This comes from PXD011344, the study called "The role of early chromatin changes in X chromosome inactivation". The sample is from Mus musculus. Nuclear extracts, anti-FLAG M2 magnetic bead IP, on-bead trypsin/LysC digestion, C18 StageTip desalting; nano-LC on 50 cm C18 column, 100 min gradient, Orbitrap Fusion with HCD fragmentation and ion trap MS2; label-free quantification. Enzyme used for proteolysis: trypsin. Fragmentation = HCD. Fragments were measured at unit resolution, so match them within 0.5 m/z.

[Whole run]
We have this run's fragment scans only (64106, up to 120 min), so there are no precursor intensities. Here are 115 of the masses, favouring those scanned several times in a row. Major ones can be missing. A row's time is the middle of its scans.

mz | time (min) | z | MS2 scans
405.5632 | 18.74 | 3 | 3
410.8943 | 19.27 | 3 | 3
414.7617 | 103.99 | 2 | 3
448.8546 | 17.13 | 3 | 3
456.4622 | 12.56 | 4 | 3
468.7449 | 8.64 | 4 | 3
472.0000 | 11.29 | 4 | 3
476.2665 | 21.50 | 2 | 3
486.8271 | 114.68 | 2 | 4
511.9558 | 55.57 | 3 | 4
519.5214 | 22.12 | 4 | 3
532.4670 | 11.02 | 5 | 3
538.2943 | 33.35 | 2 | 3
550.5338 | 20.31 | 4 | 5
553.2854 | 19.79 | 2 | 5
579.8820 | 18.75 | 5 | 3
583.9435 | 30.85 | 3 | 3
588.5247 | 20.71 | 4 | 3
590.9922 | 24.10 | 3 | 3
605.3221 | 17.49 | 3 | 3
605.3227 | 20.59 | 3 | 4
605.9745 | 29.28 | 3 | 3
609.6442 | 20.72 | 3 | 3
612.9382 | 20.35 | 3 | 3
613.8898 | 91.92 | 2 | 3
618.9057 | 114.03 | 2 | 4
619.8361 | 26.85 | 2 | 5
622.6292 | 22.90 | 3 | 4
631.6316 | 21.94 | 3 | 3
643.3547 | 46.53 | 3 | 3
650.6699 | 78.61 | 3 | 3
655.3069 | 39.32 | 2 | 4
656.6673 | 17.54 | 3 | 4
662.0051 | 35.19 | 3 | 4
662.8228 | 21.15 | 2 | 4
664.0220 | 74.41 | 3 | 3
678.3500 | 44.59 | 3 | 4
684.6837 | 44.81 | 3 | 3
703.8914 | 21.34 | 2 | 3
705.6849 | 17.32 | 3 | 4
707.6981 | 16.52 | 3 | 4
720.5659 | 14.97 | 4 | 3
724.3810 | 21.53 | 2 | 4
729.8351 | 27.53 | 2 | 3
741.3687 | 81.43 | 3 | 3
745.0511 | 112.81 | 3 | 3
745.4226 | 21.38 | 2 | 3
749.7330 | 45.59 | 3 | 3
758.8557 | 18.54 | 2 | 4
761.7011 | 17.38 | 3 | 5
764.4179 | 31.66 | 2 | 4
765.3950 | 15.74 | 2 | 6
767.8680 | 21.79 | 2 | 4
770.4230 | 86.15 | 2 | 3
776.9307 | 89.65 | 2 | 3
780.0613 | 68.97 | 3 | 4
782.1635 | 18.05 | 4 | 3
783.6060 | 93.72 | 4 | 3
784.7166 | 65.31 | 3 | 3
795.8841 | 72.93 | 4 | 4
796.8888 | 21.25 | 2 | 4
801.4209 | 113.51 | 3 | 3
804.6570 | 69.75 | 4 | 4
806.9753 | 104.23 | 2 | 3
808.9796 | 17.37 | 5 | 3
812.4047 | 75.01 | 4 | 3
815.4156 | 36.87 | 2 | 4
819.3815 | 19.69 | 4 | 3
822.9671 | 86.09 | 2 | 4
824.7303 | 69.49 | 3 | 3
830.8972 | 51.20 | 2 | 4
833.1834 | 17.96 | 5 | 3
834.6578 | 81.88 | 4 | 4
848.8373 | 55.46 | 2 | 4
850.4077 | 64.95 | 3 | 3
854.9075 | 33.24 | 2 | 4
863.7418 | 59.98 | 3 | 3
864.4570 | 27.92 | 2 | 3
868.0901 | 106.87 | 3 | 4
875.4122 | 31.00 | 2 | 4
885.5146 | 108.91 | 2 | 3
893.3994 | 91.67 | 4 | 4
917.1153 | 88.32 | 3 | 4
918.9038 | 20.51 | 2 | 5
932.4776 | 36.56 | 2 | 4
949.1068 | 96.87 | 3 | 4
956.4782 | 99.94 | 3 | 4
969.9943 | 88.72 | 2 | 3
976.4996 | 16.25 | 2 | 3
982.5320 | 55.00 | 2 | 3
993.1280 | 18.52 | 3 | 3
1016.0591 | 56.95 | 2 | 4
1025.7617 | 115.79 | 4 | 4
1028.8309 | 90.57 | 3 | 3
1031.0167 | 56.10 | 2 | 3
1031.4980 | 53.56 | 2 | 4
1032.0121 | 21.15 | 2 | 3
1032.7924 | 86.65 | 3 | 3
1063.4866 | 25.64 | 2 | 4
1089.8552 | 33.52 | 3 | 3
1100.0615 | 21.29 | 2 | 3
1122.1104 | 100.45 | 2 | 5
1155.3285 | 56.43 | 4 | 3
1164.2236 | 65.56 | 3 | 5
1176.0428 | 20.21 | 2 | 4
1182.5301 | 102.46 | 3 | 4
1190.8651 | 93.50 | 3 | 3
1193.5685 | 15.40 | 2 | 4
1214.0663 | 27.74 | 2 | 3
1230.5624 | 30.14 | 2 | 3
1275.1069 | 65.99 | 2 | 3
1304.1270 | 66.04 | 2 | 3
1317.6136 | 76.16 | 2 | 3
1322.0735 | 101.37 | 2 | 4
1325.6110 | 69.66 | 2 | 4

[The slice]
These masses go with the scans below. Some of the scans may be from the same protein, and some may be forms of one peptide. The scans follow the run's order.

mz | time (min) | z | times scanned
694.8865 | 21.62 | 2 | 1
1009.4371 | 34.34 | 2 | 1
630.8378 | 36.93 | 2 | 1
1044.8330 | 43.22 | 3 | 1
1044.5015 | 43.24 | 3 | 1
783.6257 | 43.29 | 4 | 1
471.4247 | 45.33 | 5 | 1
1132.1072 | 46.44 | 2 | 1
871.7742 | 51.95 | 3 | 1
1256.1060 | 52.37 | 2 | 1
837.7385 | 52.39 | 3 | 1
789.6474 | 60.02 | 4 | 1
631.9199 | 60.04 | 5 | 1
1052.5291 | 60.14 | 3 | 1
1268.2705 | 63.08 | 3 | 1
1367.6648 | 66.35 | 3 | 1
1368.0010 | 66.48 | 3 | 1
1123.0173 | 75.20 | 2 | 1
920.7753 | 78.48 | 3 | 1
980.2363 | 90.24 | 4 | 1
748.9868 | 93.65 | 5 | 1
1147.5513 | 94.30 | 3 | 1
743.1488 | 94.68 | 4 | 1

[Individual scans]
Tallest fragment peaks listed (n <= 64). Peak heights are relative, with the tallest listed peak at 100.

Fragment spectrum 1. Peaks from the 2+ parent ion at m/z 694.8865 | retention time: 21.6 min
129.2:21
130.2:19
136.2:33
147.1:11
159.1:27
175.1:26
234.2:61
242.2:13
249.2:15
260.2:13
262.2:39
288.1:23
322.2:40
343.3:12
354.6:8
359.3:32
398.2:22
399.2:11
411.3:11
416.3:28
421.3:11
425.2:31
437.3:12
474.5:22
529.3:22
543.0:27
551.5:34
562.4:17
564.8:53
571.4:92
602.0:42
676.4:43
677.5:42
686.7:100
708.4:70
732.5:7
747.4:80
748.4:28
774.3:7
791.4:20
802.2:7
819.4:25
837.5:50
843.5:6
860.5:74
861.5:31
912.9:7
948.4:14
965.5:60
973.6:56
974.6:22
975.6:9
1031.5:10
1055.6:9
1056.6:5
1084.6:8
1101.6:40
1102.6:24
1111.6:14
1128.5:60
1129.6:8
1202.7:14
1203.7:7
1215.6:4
Explained peaks: y1 +K at 147.1, y5 at 562.4, y6 +N at 676.4, y7 +A at 747.4, y8 +L at 860.5, y9 +L at 973.6, y10 +Q at 1101.6, y10++ at 551.5, y11 +T at 1202.7, y11++ at 602.0, b2 +WT at 288.1, b3 +Q at 416.3, b4 +L at 529.3, y1-H2O at 129.2, y8-NH3 at 843.5, y10-NH3 at 1084.6, b3-H2O at 398.2, a2 at 260.2, y7 13C at 748.4, y8 13C at 861.5, y9 13C at 974.6, y10 13C at 1102.6, y11 13C at 1203.7
Candidates, best first:
* WTQLLANSATRK	almost certain

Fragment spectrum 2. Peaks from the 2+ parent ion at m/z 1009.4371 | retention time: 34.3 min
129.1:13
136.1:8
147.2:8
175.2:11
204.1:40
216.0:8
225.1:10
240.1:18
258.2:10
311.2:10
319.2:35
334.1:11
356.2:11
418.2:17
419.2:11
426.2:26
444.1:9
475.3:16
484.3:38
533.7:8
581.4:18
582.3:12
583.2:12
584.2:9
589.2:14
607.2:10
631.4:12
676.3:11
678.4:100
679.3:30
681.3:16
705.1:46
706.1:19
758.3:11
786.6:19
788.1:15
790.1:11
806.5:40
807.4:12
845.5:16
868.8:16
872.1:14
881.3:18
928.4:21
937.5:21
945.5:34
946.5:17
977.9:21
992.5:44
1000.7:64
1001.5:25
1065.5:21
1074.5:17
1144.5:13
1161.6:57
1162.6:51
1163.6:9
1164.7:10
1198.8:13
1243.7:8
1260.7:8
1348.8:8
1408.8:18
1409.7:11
Explained peaks: y1 +K at 147.2, y2 +G at 204.1, y3 +D at 319.2, y4 +V at 418.2, y5 +Y at 581.4, y6 +P at 678.4, y7 +K at 806.5, y8 +M at 937.5, y9 +H at 1074.5, y10 +S at 1161.6, y11 +V at 1260.7, y13++ +YC(+47.98) at 788.1, y14++ +D at 845.5, b2 +EQ at 258.2, b4 +AD at 444.1, b5 +Y at 607.2, b6 +C(+47.98) at 758.3, y1-H2O at 129.1, y11-NH3 at 1243.7, b2-H2O at 240.1, b3-H2O at 311.2, b4-H2O at 426.2, b5-H2O at 589.2, parent-H2O++ at 1000.7, Y immonium at 136.1, y6 13C at 679.3, y7 13C at 807.4, y10 13C at 1162.6
Candidates, best first:
* EQADYC(+47.98)VSHMKPYVDGK	highly likely

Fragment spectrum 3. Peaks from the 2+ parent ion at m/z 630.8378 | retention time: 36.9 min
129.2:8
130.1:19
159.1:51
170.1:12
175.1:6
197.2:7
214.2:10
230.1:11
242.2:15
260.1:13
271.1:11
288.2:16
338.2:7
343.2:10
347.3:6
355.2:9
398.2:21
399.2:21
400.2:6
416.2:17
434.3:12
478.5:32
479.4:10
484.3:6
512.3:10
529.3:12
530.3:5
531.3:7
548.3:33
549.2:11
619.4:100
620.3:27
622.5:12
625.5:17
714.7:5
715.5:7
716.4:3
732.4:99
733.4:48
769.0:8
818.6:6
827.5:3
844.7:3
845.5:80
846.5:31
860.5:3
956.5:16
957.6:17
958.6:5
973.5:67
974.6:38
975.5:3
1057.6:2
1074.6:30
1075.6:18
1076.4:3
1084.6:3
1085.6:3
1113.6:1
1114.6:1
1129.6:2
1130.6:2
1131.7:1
Against scan 1, this peptide measures about 128.10 Da lighter. Recurring here: scan 1's b2, b3 and b4. Shifted by that mass: that scan's y5 to 434.3 (y4 here), y6 to 548.3 (y5 here), y7 to 619.4 (y6 here), y8 to 732.4 (y7 here), y9 to 845.5 (y8 here).
Explained peaks: y1 +R at 175.1, y3 +AT at 347.3, y4 +S at 434.3, y5 +N at 548.3, y6 +A at 619.4, y7 +L at 732.4, y8 +L at 845.5, y9 +Q at 973.5, y10 +T at 1074.6, b2 +WT at 288.2, b3 +Q at 416.2, b4 +L at 529.3, y5-NH3 at 531.3, y7-NH3 at 715.5, y9-NH3 at 956.5, y10-NH3 at 1057.6, b2-NH3 at 271.1, b3-H2O at 398.2, b3-NH3 at 399.2, b4-NH3 at 512.3, a2 at 260.1, b3-NH3 13C at 400.2, y5 13C at 549.2, y6 13C at 620.3, y7-NH3 13C at 716.4, y7 13C at 733.4, y8 13C at 846.5, y9 13C at 974.6, y10 13C at 1075.6
Candidates, best first:
* WTQLLANSATR	almost certain

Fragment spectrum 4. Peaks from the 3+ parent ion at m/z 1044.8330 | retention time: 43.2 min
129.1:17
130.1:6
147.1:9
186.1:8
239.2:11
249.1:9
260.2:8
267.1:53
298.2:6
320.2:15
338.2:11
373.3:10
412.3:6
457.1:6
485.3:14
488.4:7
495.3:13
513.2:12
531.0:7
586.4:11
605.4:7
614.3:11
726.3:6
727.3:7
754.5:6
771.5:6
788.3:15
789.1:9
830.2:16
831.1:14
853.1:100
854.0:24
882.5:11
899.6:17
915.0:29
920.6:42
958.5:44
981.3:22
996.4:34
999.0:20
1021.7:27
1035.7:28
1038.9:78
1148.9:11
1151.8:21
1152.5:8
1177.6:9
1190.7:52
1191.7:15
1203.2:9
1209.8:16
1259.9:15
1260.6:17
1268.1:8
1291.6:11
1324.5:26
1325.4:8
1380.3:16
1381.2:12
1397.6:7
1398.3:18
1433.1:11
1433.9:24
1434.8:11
Explained peaks: y1 +K at 147.1, y2 +I at 260.2, y3 +L at 373.3, y4 +D at 488.4, y20++ at 1151.8, y21++ +D at 1209.8, y22++ +T at 1259.9, y23++ +E at 1324.5, y24++ +F at 1398.3, y25++ +A at 1433.9, b2 +HE at 267.1, b3 +A at 338.2, b4 +F at 485.3, b5 +E at 614.3, b7 +TD at 830.2, b10 +FTV at 1177.6, b17++ at 1021.7, b23+++ at 882.5, b24+++ +D at 920.6, b25+++ +L at 958.5, b26+++ +I at 996.4, y1-H2O at 129.1, b2-H2O at 249.1, b3-H2O at 320.2, a2 at 239.2, a4 at 457.1, y7 or y14++ at 788.3, parent-H2O+++ at 1038.9
Candidates, best first:
* HEAFETDFTVHKDRVNDVCTN(+0.98)GQDLIK	about even
* HEAFETDFTVHKDRVNDVCTNGQDLIK isolated at M+1	less likely
* HEAFETDFTVHKDRVNDVCTNGQ(+0.98)DLIK	less likely

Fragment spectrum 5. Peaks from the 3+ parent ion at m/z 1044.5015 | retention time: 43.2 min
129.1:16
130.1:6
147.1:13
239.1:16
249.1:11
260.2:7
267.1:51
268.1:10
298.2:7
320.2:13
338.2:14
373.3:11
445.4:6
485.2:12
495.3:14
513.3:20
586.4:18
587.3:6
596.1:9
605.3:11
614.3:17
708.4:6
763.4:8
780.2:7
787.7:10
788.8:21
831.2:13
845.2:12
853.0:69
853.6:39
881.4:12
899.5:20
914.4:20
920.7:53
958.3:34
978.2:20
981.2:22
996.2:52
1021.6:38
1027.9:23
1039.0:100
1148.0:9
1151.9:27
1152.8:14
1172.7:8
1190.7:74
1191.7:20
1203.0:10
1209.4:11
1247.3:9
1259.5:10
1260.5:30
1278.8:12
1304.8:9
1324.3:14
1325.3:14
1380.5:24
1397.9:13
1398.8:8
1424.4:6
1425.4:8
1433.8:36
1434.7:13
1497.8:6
Explained peaks: y1 +K at 147.1, y2 +I at 260.2, y3 +L at 373.3, y17++ at 978.2, y18++ +V at 1027.9, y20++ +FT at 1151.9, y21++ +D at 1209.4, y22++ +T at 1259.5, y23++ +E at 1324.3, y24++ +F at 1397.9, y26++ +EA at 1497.8, b2 +HE at 267.1, b3 +A at 338.2, b4 +F at 485.2, b5 +E at 614.3, b15+++ at 605.3, b17++ +ND at 1021.6, b24++ at 1380.5, b24+++ at 920.7, b25+++ +L at 958.3, b26+++ +I at 996.2, y1-H2O at 129.1, b2-H2O at 249.1, b3-H2O at 320.2, a2 at 239.1, y14++ or y7 at 787.7
Candidates, best first:
* HEAFETDFTVHKDRVNDVCTNGQDLIK	almost certain

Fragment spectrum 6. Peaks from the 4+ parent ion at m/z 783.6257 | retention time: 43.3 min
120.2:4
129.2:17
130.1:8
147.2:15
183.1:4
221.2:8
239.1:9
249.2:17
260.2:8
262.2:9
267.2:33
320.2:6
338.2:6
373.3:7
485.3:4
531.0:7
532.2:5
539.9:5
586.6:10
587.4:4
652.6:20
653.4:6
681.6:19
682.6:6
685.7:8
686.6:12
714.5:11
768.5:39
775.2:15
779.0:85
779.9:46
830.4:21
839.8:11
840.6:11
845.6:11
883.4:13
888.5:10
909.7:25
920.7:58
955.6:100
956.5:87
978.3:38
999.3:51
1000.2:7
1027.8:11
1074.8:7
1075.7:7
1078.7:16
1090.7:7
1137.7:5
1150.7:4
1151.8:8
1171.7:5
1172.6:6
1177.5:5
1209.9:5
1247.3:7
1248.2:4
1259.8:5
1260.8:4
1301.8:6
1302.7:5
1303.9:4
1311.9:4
Same neutral mass as scan 5, at another charge and at about the same time. Recurring here: that scan's b24+++, y1, y2, y3, y17++, y18++, y20++ and y22++.
Explained peaks: y1 +K at 147.2, y2 +I at 260.2, y3 +L at 373.3, y8 at 888.5, y10 +VC at 1090.7, y15++ at 845.6, y16++ +K at 909.7, y17++ +H at 978.3, y17+++ at 652.6, y18++ +V at 1027.8, y18+++ at 685.7, y20++ +FT at 1151.8, y20+++ at 768.5, y22++ +TD at 1259.8, y23+++ +E at 883.4, y26+++ +EAF at 999.3, b2 +HE at 267.2, b3 +A at 338.2, b4 +F at 485.3, b7 +ETD at 830.4, b9++ +FT at 539.9, b10 +V at 1177.5, b17+++ at 681.6, b18+++ +V at 714.5, b22+++ at 839.8, b24+++ +QD at 920.7, y1-H2O at 129.2, y12-H2O at 1301.8, b2-H2O at 249.2, b3-H2O at 320.2, a2 at 239.1, F immonium at 120.2
Candidates, best first:
* HEAFETDFTVHKDRVNDVCTNGQDLIK	almost certain

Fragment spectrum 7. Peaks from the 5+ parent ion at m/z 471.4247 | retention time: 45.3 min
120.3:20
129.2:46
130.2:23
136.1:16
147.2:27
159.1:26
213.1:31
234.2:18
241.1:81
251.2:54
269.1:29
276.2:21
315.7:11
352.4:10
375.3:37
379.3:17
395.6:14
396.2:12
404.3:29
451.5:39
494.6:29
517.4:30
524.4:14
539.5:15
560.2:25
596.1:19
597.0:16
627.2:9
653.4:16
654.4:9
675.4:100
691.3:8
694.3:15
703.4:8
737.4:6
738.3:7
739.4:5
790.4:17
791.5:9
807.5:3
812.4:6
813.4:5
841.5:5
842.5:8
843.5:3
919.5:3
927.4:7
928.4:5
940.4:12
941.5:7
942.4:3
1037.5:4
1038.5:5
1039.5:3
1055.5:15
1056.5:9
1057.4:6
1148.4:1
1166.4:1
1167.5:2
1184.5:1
Explained peaks: y1 +K at 147.2, y2 +E at 276.2, y3 +K at 404.3, y4 +I at 517.4, y5 +W at 703.4, y5++ at 352.4, y6 +S at 790.4, y7 +E at 919.5, b2 +LH at 251.2, b3 +Q at 379.3, b9++ at 596.1, b10++ +D at 653.4, y1-H2O at 129.2, b6-NH3 at 812.4, b7-NH3 at 927.4, F immonium at 120.3, W immonium at 159.1, y6 13C at 791.5, b7-NH3 13C at 928.4
Candidates, best first:
* LHQFFRDMDDEESWIKEK	almost certain

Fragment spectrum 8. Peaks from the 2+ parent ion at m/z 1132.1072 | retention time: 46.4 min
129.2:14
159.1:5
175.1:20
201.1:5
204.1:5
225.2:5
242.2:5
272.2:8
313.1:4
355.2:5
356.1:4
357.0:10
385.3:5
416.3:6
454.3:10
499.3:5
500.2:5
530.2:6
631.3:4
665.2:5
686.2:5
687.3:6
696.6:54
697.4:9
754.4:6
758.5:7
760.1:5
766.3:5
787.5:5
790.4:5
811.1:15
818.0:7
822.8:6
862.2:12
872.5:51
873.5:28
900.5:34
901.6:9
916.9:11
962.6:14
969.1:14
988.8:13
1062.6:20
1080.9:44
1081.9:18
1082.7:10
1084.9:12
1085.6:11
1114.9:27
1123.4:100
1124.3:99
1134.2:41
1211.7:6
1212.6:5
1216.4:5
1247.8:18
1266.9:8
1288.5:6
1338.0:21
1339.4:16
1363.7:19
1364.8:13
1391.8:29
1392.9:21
Explained peaks: y1 +R at 175.1, y4 +QNL at 530.2, y7 +TGV at 787.5, y8 +L at 900.5, y12 at 1391.8, y12++ at 696.6, y15++ +SED at 862.2, b2 +KL at 242.2, b3 +L at 355.2, b4 +V at 454.3, b8 at 872.5, b12 at 1363.7, b15++ +LTG at 818.0, b18++ +VQN at 988.8, y3-NH3 at 385.3, y11-NH3 at 1211.7, b2-NH3 at 225.2, parent-H2O++ at 1123.4, b8 13C at 873.5, y8 13C at 901.6, y11-NH3 13C at 1212.6, b12 13C at 1364.8, y12 13C at 1392.9
Candidates, best first:
* KLLVSSEDYGRDLTGVQNLR	almost certain

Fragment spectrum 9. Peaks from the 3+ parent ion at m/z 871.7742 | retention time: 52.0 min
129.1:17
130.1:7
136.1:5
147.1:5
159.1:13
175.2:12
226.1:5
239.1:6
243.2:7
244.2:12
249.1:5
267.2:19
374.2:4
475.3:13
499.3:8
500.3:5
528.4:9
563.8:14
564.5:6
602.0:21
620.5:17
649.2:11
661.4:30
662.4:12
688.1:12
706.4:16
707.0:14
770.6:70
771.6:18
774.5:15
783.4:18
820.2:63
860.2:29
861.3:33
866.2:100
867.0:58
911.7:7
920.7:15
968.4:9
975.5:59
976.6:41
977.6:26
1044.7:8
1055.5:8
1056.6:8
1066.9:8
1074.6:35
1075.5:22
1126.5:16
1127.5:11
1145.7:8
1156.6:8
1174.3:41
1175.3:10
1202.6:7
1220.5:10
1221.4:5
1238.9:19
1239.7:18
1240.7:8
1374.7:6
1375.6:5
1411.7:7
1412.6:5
Explained peaks: y1 +R at 175.2, y3 +AQ at 374.2, y4 +T at 475.3, y6 +GE at 661.4, y7 +L at 774.5, y8 +S at 861.3, y9 +N at 975.5, y10 +V at 1074.6, y11 +K at 1202.6, y11++ at 602.0, y13 +GD at 1374.7, y13++ at 688.1, y21++ at 1145.7, y22++ +G at 1174.3, y22+++ at 783.4, y23++ +E at 1238.9, b2 +HE at 267.2, b9 at 1055.5, b9++ at 528.4, b10 +A at 1126.5, b10++ at 563.8, b11++ +L at 620.5, b12++ +G at 649.2, b13 +D at 1411.7, b13++ at 706.4, b14++ +K at 770.6, b15++ +V at 820.2, b23++ at 1220.5, b2-H2O at 249.1, b17-H2O++ at 911.7, a2 at 239.1, b17++ or y18-H2O++ at 920.7, y6 13C at 662.4, y9 13C at 976.6, y10 13C at 1075.5, b10 13C at 1127.5, y13 13C at 1375.6, b13 13C at 1412.6
Candidates, best first:
* HEGFERDLAALGDKVNSLGETAQR	almost certain

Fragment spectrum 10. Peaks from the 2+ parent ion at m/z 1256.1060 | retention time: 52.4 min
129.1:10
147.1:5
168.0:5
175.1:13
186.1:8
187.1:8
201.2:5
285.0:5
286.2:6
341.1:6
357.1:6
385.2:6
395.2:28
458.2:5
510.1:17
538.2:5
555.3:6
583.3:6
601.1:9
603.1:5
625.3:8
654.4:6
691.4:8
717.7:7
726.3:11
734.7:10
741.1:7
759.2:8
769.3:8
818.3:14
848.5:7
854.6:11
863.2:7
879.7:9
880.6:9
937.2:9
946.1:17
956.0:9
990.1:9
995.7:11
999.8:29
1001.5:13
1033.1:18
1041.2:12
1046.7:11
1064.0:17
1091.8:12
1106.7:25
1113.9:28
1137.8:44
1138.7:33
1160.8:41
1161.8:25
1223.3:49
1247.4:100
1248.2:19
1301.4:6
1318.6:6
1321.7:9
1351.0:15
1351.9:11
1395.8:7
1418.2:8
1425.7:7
Explained peaks: y1 +R at 175.1, y3 +YG at 395.2, y4 +D at 510.1, y5 +D at 625.3, y6 +T at 726.3, y12 at 1425.7, y15++ +IGE at 863.2, y16++ +W at 956.0, y18++ +ES at 1064.0, b3 +ADV at 286.2, b4 +V at 385.2, b18++ at 1001.5, b6-H2O at 583.3, b7-H2O at 769.3, a4 at 357.1, parent-H2O++ at 1247.4
Candidates, best first:
* ADVVESWIGEKENSLKTDDYGR	almost certain

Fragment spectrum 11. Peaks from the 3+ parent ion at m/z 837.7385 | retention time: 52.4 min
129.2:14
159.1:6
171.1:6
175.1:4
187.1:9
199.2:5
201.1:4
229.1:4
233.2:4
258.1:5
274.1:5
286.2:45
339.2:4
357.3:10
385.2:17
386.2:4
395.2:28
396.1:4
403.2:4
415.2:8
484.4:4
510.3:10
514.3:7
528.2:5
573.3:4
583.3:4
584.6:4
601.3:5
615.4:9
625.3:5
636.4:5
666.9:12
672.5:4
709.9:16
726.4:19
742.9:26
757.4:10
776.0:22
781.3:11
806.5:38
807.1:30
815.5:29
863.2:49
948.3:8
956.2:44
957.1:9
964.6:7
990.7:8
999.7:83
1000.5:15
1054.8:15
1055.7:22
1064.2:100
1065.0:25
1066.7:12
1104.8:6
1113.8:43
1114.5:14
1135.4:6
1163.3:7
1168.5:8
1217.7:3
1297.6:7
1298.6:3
The same neutral mass as scan 10, in a different charge state and at about the same time. Shared peaks include scan 10's y1, y3, y4, y5, y6, y15++, y16++ and y18++.
Explained peaks: y1 +R at 175.1, y3 +YG at 395.2, y4 +D at 510.3, y5 +D at 625.3, y6 +T at 726.4, y8++ +LK at 484.4, y10 +NS at 1168.5, y11 +E at 1297.6, y14++ +GEK at 806.5, y15++ +I at 863.2, y16++ +W at 956.2, y17++ +S at 999.7, y17+++ at 666.9, y18++ +E at 1064.2, y18+++ at 709.9, y19++ +V at 1113.8, y19+++ at 742.9, y20++ +V at 1163.3, y20+++ at 776.0, b2 +AD at 187.1, b3 +V at 286.2, b4 +V at 385.2, b5 +E at 514.3, b6 +S at 601.3, b12++ at 672.5, y17-H2O++ at 990.7, b6-H2O at 583.3, a3 at 258.1, a4 at 357.3, a6 at 573.3, b4 13C at 386.2, y3 13C at 396.1, y11 13C at 1298.6
Candidates, best first:
* ADVVESWIGEKENSLKTDDYGR	almost certain

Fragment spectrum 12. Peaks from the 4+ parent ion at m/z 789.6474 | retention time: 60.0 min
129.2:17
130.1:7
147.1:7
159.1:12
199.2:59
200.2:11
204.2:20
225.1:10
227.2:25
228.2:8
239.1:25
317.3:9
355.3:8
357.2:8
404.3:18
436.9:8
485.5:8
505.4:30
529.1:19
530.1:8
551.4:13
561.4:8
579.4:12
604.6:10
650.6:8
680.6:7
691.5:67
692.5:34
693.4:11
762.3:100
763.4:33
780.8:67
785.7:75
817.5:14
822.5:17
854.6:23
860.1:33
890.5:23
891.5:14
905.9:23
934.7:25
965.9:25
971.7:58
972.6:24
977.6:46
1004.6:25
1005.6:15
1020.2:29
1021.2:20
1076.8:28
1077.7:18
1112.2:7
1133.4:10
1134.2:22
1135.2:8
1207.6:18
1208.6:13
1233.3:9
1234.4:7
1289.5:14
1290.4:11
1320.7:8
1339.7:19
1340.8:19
Explained peaks: y1 +K at 147.1, y2 +G at 204.2, y3 +L at 317.3, y4 +S at 404.3, y5 +T at 505.4, y6 +W at 691.5, y7 +A at 762.3, y8 +Q at 890.5, y9 +N at 1004.6, y15++ at 854.6, y17+++ +LK at 650.6, y23++ at 1289.5, y23+++ at 860.1, y24+++ +H at 905.9, y25+++ +S at 934.7, y26+++ +Q at 977.6, b2 +LI at 227.2, b3 +Q at 355.3, b5 +SH at 579.4, b11 at 1207.6, b11++ at 604.6, b12 +L at 1320.7, b18++ at 1020.2, b18+++ at 680.6, b19++ +L at 1076.8, b22++ +NQA at 1233.3, y1-H2O at 129.2, b5-H2O at 561.4, a2 at 199.2, a5 at 551.4, W immonium at 159.1, y6 13C at 692.5, y7 13C at 763.4, y8 13C at 891.5, y9 13C at 1005.6, b11 13C at 1208.6
Candidates, best first:
* LIQSHPESAEDLKEKCTELNQAWTSLGK	almost certain

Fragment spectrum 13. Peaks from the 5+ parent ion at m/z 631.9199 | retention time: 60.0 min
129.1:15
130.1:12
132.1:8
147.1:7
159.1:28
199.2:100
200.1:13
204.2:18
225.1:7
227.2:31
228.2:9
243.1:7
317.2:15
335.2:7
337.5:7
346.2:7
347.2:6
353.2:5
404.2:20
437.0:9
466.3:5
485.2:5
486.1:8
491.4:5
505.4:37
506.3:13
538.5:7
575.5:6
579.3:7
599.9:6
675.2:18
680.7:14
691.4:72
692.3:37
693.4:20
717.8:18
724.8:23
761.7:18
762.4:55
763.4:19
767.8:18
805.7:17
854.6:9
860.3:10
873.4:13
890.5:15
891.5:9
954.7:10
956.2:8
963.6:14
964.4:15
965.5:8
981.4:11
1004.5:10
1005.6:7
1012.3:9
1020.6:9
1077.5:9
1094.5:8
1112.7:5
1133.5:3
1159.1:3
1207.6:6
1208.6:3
Same neutral mass as scan 12, at another charge and at about the same time. Recurring here: that scan's y3, y4, y5, y6, y7, y8, y9 and y15++.
Explained peaks: y1 +K at 147.1, y2 +G at 204.2, y3 +L at 317.2, y4 +S at 404.2, y5 +T at 505.4, y6 +W at 691.4, y6++ at 346.2, y7 +A at 762.4, y8 +Q at 890.5, y9 +N at 1004.5, y15++ at 854.6, b2 +LI at 227.2, b5 +QSH at 579.3, b9 at 963.6, b11 +ED at 1207.6, b13++ +LK at 724.8, b18+++ at 680.7, b20++ +LN at 1133.5, y1-H2O at 129.1, y8-NH3 at 873.4, a2 at 199.2, W immonium at 159.1, y5 13C at 506.3, y6 13C at 692.3, y7 13C at 763.4, y8 13C at 891.5, y9 13C at 1005.6, b11 13C at 1208.6
Candidates, best first:
* LIQSHPESAEDLKEKCTELNQAWTSLGK	almost certain

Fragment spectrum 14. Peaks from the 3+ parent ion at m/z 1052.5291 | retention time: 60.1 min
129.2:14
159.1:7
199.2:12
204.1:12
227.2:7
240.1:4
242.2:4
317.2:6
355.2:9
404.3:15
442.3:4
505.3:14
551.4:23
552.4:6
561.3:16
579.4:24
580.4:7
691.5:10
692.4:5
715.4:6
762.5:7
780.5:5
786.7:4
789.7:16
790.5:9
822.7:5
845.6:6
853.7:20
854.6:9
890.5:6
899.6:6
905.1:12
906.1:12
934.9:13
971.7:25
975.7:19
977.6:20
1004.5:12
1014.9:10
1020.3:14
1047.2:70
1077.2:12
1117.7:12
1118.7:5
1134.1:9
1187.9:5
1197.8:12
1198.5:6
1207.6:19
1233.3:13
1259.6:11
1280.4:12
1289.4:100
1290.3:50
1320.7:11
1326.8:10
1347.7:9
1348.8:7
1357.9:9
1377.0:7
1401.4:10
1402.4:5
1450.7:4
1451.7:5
The same neutral mass as scan 13, in a different charge state and at about the same time. The peaks in common include scan 13's y2, y3, y4, y5, y6, y7, y8 and y9.
Explained peaks: y2 +GK at 204.1, y3 +L at 317.2, y4 +S at 404.3, y5 +T at 505.3, y6 +W at 691.5, y7 +A at 762.5, y8 +Q at 890.5, y9 +N at 1004.5, y10 +L at 1117.7, y12 +TE at 1347.7, y13 +C at 1450.7, y23++ at 1289.4, y24++ +H at 1357.9, y25++ +S at 1401.4, y27+++ +IQ at 1014.9, b2 +LI at 227.2, b3 +Q at 355.2, b4 +S at 442.3, b5 +H at 579.4, b11 at 1207.6, b12 +L at 1320.7, b14++ +KE at 789.7, b15++ +K at 853.7, b16++ +C at 905.1, b18++ +TE at 1020.3, b21++ +LNQ at 1197.8, b22++ +A at 1233.3, b24++ +WT at 1377.0, y1-H2O at 129.2, y15-H2O++ at 845.6, b5-H2O at 561.3, b14-H2O++ at 780.5, a2 at 199.2, a5 at 551.4, W immonium at 159.1, b5 13C at 580.4, y6 13C at 692.4, y10 13C at 1118.7
Candidates, best first:
* LIQSHPESAEDLKEKCTELNQAWTSLGK	almost certain

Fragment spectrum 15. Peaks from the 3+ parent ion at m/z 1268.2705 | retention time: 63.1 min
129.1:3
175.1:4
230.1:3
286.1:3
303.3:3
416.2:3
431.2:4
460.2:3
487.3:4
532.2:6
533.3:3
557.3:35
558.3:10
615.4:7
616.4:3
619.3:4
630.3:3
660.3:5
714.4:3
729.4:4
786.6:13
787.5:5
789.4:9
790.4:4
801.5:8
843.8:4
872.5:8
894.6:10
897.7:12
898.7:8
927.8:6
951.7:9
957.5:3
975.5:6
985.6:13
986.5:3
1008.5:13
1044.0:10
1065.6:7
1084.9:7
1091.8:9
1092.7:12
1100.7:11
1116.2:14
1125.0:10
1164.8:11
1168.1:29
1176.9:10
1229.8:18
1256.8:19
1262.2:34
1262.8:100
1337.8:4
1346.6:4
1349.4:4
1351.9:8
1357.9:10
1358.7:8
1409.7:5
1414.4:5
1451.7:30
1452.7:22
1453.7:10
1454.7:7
Explained peaks: y1 +R at 175.1, y2 +Q at 303.3, y3 +L at 416.2, y4 +A at 487.3, y5 +Q at 615.4, y6 +V at 714.4, y7 +S at 801.5, y8 +A at 872.5, y9 +L at 985.6, y10 +D at 1100.7, y11++ +H at 619.3, y14++ +NYG at 786.6, y15++ +D at 843.8, y17++ +NT at 951.7, y19++ +AL at 1044.0, y21++ +NQ at 1164.8, y24++ +EEK at 1357.9, y25++ +I at 1414.4, y29+++ at 1125.0, y32+++ +ADE at 1229.8, b4 at 431.2, b5 +T at 532.2, b6 +K at 660.3, b7 +E at 789.4, b8 +W at 975.5, b11 +IEE at 1346.6, b19++ at 1116.2, b23++ at 1351.9, y2-NH3 at 286.1, b8-H2O at 957.5, y16++ or b15++ at 894.6, parent-H2O+++ at 1262.2, b5 13C at 533.3, y5 13C at 616.4, b7 13C at 790.4, y9 13C at 986.5
Candidates, best first:
* DADETKEWIEEKNQALNTDNYGHDLASVQALQR isolated at M+1	more likely than not
* DADETKEWIEEKNQALN(+0.98)TDNYGHDLASVQALQR	less likely

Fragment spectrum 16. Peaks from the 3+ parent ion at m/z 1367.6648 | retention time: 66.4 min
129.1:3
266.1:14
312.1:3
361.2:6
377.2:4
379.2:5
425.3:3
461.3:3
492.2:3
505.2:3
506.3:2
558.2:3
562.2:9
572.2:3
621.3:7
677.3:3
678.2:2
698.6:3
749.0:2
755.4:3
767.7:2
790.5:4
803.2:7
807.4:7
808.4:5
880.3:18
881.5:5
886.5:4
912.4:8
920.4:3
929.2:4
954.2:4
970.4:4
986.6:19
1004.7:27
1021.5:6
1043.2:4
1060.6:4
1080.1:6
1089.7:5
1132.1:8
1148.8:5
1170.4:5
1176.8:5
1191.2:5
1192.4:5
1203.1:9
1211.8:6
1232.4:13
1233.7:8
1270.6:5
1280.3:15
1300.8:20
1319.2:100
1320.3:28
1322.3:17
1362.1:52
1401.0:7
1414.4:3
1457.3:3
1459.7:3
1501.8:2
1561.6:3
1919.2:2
Explained peaks: y4 at 461.3, y5 +T at 562.2, y6 +D at 677.3, y14 at 1501.8, b2 +HQ at 266.1, b3 +L at 379.2, b4 +L at 492.2, b5 +E at 621.3, b13 at 1459.7, b16++ +RLK at 929.2, b17++ +D at 986.6, b18++ +L at 1043.2, b23++ at 1300.8, b25++ +SL at 1401.0, b36+++ at 1319.2, y1-H2O at 129.1, b3-H2O at 361.2, b10-H2O at 1060.6, b26-H2O++ at 1457.3, b35-H2O+++ or b35-NH3+++ at 1280.3, parent-H2O+++ at 1362.1
Candidates, best first:
* HQLLEADISAHEDRLKDLNSQADSLMTSSAFDTSQVK	almost certain

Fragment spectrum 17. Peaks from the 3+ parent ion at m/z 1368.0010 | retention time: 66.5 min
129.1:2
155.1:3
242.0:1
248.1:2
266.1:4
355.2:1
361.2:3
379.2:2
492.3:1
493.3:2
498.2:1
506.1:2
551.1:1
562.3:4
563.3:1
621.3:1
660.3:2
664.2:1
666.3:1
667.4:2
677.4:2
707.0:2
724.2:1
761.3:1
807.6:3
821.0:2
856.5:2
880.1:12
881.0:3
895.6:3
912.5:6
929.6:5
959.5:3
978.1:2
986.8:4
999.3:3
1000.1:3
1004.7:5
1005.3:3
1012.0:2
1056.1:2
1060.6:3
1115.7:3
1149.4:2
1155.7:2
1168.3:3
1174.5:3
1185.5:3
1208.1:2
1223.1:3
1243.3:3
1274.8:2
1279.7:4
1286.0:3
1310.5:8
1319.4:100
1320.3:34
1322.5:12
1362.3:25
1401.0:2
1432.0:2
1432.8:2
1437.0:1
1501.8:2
Explained peaks: y5 at 562.3, y6 +D at 677.4, y36+++ at 1322.5, b2 +HQ at 266.1, b36+++ at 1319.4, y19-H2O++ at 1000.1, b3-H2O at 361.2, b10-H2O at 1060.6, y5 13C at 563.3
Candidates, best first:
* HQLLEADISAHEDRLKDLNSQADSLMTSSAFDTSQVK isolated at M+1	less likely

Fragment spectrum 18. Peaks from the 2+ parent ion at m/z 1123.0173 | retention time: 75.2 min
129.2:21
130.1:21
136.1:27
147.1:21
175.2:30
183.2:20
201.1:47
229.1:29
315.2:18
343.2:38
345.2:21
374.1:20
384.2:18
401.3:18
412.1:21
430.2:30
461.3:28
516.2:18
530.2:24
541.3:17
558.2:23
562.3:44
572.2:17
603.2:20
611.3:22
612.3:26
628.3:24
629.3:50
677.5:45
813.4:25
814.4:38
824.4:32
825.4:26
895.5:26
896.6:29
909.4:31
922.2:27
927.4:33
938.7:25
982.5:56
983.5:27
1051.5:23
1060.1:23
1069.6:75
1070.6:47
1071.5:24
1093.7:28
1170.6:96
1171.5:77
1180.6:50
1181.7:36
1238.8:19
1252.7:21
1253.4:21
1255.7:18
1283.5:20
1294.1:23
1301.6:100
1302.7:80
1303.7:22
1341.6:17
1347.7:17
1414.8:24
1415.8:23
Relative to scan 16, this peptide measures about 1855.95 Da lighter. Recurring here: that scan's y4, y5 and y6.
Explained peaks: y1 +K at 147.1, y3 +QV at 374.1, y4 +S at 461.3, y5 +T at 562.3, y6 +D at 677.5, y7 +F at 824.4, y8 +A at 895.5, y9 +S at 982.5, y10 +S at 1069.6, y11 +T at 1170.6, y12 +M at 1301.6, y13 +L at 1414.8, b2 +DL at 229.1, b3 +N at 343.2, b4 +S at 430.2, b5 +Q at 558.2, b6 +A at 629.3, y1-H2O at 129.2, y1-NH3 at 130.1, y10-H2O at 1051.5, b4-H2O at 412.1, b5-NH3 at 541.3, b6-H2O at 611.3, b6-NH3 at 612.3, b8-H2O at 813.4, b8-NH3 at 814.4, b9-NH3 at 927.4, a2 at 201.1, a3 at 315.2, a5 at 530.2, y9 13C at 983.5, y10 13C at 1070.6, y11 13C at 1171.5, y12 13C at 1302.7, y13 13C at 1415.8
Candidates, best first:
* DLNSQADSLMTSSAFDTSQVK	almost certain

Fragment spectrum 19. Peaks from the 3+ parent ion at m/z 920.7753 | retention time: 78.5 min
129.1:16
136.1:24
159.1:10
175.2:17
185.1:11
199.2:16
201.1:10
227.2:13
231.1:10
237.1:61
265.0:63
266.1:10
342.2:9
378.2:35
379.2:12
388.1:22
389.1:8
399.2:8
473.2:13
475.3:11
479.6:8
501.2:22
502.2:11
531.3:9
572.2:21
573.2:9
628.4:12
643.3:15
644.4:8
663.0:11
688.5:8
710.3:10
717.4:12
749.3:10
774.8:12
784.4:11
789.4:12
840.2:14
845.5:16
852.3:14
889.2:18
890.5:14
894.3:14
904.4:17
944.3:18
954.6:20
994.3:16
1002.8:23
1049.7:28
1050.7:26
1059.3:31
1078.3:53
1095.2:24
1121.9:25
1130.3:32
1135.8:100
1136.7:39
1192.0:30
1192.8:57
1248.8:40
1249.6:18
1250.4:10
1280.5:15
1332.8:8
Explained peaks: y1 +R at 175.2, y4 +ATK at 475.3, y6 +LE at 717.4, y7 +Q at 845.5, y9++ +ES at 531.3, y12 +GTL at 1332.8, y13++ +S at 710.3, y14++ +E at 774.8, y16++ +VE at 889.2, y17++ +M at 954.6, y19++ +SC at 1049.7, y20++ +G at 1078.3, y21++ +D at 1135.8, y22++ +L at 1192.0, y23++ +L at 1248.8, b2 +TY at 265.0, b3 +L at 378.2, b4-H2O at 473.2, a2 at 237.1, Y immonium at 136.1, b3 13C at 379.2
Candidates, best first:
* TYLLDGSCMVEESGTLESQLEATKR	almost certain

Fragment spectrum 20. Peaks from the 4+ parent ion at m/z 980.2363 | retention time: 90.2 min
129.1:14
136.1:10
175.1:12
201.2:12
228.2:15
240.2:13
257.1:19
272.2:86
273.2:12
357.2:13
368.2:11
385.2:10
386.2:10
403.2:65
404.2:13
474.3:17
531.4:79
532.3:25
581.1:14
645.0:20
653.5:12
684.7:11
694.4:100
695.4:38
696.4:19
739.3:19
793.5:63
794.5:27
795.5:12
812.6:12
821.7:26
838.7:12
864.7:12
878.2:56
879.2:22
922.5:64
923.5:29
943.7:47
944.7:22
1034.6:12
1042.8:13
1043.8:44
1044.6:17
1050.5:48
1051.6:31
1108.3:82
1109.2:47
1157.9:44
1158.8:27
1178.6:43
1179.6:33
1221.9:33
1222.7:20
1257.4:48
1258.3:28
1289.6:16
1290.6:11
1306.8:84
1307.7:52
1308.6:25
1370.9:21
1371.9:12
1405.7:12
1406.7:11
Explained peaks: y1 +R at 175.1, y2 +P at 272.2, y3 +M at 403.2, y4 +A at 474.3, y5 +G at 531.4, y6 +Y at 694.4, y7 +V at 793.5, y8 +E at 922.5, y9 +Q at 1050.5, y10 +Q at 1178.6, y12 +VQ at 1405.7, b3 +LKD at 357.2, b15++ at 821.7, b16++ +L at 878.2, b17++ +M at 943.7, b19++ +AE at 1043.8, b20++ +E at 1108.3, b21++ +V at 1157.9, b22++ +Q at 1221.9, b23++ +A at 1257.4, b23+++ at 838.7, b25++ +VQ at 1370.9, y3-H2O at 385.2, y3-NH3 at 386.2, y11-NH3 at 1289.6, b19-H2O++ at 1034.6, b20+++ or y13++ at 739.3, y11 or b24++ at 1306.8, Y immonium at 136.1, y3 13C at 404.2, y5 13C at 532.3, y6 13C at 695.4, y8 13C at 923.5, y9 13C at 1051.6, y10 13C at 1179.6, y11-NH3 13C at 1290.6, y12 13C at 1406.7
Candidates, best first:
* LKDINKVAEDLESEGLMAEEVQAVQQQEVYGAMPR	almost certain

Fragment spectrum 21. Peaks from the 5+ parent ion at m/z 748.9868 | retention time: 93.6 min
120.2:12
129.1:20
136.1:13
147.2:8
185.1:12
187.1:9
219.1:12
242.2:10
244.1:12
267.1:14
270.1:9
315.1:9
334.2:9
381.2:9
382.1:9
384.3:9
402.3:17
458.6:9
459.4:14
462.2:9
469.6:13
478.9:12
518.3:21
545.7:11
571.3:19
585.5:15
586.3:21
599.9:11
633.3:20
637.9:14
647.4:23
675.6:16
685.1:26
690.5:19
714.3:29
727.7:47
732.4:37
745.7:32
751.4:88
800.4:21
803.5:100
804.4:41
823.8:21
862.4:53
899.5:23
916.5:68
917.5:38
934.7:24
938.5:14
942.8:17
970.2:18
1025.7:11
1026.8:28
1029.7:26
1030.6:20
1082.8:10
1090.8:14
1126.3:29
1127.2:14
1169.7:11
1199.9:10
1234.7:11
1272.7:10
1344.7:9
Explained peaks: y1 +K at 147.2, y3 +YA at 381.2, y4 +H at 518.3, y5 +D at 633.3, y6 +V at 732.4, y7 +A at 803.5, y7++ at 402.3, y8 +I at 916.5, y11 +DQL at 1272.7, b2 +HE at 267.1, b3 +D at 382.1, b8++ at 478.9, b10++ +NV at 585.5, b16++ at 934.7, b17++ +A at 970.2, b18++ +L at 1026.8, b19++ +Q at 1090.8, b19+++ at 727.7, b20++ +A at 1126.3, b20+++ at 751.4, b21++ +F at 1199.9, b21+++ at 800.4, b23+++ +AD at 862.4, b25+++ +QL at 942.8, y1-H2O at 129.1, b8-H2O at 938.5, y9 or y19++ at 1029.7, parent-H2O^5 at 745.7, F immonium at 120.2, Y immonium at 136.1, y7 13C at 804.4, y8 13C at 917.5
Candidates, best first:
* HEDFDKAINVQEEKIAALQAFADQLIAVDHYAK	almost certain

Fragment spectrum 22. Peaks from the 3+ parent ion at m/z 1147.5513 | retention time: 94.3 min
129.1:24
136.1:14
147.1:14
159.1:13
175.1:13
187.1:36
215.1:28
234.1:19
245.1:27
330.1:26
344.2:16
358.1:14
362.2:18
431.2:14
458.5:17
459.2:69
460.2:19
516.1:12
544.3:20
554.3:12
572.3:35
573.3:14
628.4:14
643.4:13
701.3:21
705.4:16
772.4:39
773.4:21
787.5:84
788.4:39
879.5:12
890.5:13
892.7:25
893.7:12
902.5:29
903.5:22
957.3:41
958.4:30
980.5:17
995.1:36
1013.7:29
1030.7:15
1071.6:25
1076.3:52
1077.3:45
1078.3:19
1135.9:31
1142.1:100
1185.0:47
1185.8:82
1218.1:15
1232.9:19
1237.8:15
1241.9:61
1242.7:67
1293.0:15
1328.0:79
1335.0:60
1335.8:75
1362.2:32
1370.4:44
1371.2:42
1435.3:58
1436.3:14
Explained peaks: y1 +K at 147.1, y2 +S at 234.1, y3 +Q at 362.2, y7 at 787.5, y8 +D at 902.5, y9 +K at 1030.7, y9++ at 516.1, y12++ +ESY at 705.4, y16++ at 892.7, y21++ at 1185.0, y22++ +I at 1241.9, y23++ +W at 1335.0, y23+++ at 890.5, y24++ +A at 1370.4, b2 +DV at 215.1, b3 +D at 330.1, b4 +E at 459.2, b5 +I at 572.3, b6 +E at 701.3, b7 +A at 772.4, b9 +WI at 1071.6, b15++ at 879.5, y1-H2O at 129.1, y3-H2O at 344.2, y22-H2O++ at 1232.9, b5-H2O at 554.3, a2 at 187.1, a4 at 431.2, a5 at 544.3, Y immonium at 136.1, W immonium at 159.1, b4 13C at 460.2, b5 13C at 573.3, b7 13C at 773.4, y7 13C at 788.4, y8 13C at 903.5
Candidates, best first:
* DVDEIEAWISEKLQTASDESYKDPTNIQSK isolated at M+1	more likely than not
* DVDEIEAWISEKLQ(+0.98)TASDESYKDPTNIQSK	less likely

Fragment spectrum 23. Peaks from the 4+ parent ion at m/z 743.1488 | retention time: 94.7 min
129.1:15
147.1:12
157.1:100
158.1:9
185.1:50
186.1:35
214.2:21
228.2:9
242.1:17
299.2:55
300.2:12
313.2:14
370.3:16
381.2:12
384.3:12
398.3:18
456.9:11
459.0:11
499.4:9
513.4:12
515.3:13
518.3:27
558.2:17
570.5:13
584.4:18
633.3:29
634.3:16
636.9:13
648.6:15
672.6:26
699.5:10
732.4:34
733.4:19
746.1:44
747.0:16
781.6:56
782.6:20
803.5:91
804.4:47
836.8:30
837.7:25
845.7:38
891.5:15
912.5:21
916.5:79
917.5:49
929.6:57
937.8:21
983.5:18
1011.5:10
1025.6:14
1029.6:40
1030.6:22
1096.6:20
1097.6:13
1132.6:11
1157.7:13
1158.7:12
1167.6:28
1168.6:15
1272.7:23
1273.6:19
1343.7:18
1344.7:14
Against scan 21, the neutral mass is about 771.33 Da lighter. Recurring here: scan 21's y1, y3, y4, y5, y6, y7, y8 and y11. Moved by the same mass, divided by the ion's charge: scan 21's b17++ to 584.4 (b11++ here).
Explained peaks: y1 +K at 147.1, y3 +YA at 381.2, y4 +H at 518.3, y5 +D at 633.3, y6 +V at 732.4, y7 +A at 803.5, y8 +I at 916.5, y8++ at 459.0, y10 +QL at 1157.7, y11 +D at 1272.7, y11++ at 636.9, y12 +A at 1343.7, y12++ at 672.6, y13++ +F at 746.1, y14++ +A at 781.6, y15++ +Q at 845.7, y17++ +AL at 937.8, y24+++ at 891.5, y25+++ +N at 929.6, b2 +AI at 185.1, b3 +N at 299.2, b4 +V at 398.3, b8 at 912.5, b8++ at 456.9, b9 +I at 1025.6, b9++ at 513.4, b10 +A at 1096.6, b11 +A at 1167.6, b11++ at 584.4, y1-H2O at 129.1, y9-H2O at 1011.5, a2 at 157.1, a4 at 370.3, y9 or y19++ at 1029.6, y6 13C at 733.4, y7 13C at 804.4, y8 13C at 917.5, b10 13C at 1097.6, b11 13C at 1168.6, y11 13C at 1273.6, y12 13C at 1344.7
Candidates, best first:
* AINVQEEKIAALQAFADQLIAVDHYAK	almost certain

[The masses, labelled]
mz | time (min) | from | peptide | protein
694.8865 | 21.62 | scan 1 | WTQLLANSATRK | Sptan1
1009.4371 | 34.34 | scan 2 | EQADYC(+47.98)VSHMKPYVDGK | Sptan1
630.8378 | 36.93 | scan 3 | WTQLLANSATR | Sptan1
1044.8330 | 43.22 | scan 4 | HEAFETDFTVHKDRVNDVCTN(+0.98)GQDLIK (uncertain) | Sptan1
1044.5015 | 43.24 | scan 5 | HEAFETDFTVHKDRVNDVCTNGQDLIK | Sptan1
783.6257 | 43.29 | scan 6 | HEAFETDFTVHKDRVNDVCTNGQDLIK | Sptan1
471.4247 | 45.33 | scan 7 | LHQFFRDMDDEESWIKEK | Sptan1
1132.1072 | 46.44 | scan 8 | KLLVSSEDYGRDLTGVQNLR | Sptan1
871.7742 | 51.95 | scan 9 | HEGFERDLAALGDKVNSLGETAQR | Sptan1
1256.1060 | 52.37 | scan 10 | ADVVESWIGEKENSLKTDDYGR | Sptan1
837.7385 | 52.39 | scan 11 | ADVVESWIGEKENSLKTDDYGR | Sptan1
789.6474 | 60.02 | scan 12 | LIQSHPESAEDLKEKCTELNQAWTSLGK | Sptan1
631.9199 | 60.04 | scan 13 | LIQSHPESAEDLKEKCTELNQAWTSLGK | Sptan1
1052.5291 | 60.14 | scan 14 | LIQSHPESAEDLKEKCTELNQAWTSLGK | Sptan1
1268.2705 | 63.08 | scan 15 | DADETKEWIEEKNQALNTDNYGHDLASVQALQR isolated at M+1 (uncertain) | Sptan1, if the peptide is right
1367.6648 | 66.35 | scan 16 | HQLLEADISAHEDRLKDLNSQADSLMTSSAFDTSQVK | Sptan1
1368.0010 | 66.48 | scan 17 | HQLLEADISAHEDRLKDLNSQADSLMTSSAFDTSQVK isolated at M+1 (only a guess) | Sptan1, if the peptide is right
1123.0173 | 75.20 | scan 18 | DLNSQADSLMTSSAFDTSQVK | Sptan1
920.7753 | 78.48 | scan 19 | TYLLDGSCMVEESGTLESQLEATKR | Sptan1
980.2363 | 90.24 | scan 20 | LKDINKVAEDLESEGLMAEEVQAVQQQEVYGAMPR | Sptan1
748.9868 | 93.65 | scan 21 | HEDFDKAINVQEEKIAALQAFADQLIAVDHYAK | Sptan1
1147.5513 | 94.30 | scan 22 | DVDEIEAWISEKLQTASDESYKDPTNIQSK isolated at M+1 (uncertain) | Sptan1
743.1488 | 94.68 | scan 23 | AINVQEEKIAALQAFADQLIAVDHYAK | Sptan1

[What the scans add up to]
- Scans 1, 2, 3, 4, 5, 6, 7, 8, 9, 10, 11, 12, 13, 14, 16, 18, 19, 20, 21, 22 and 23: 16 peptides of Spectrin alpha chain, non-erythrocytic 1 (Sptan1, P16546). These scans cover residues 1147-1181, 1275-1326, 1487-1519, 1559-1588, 1700-1736, 1766-1803, 1912-1938, 1985-2006, 2065-2076, 2226-2250 and 2436-2452 of its 2472 residues. Scans 15 and 17 may belong here too.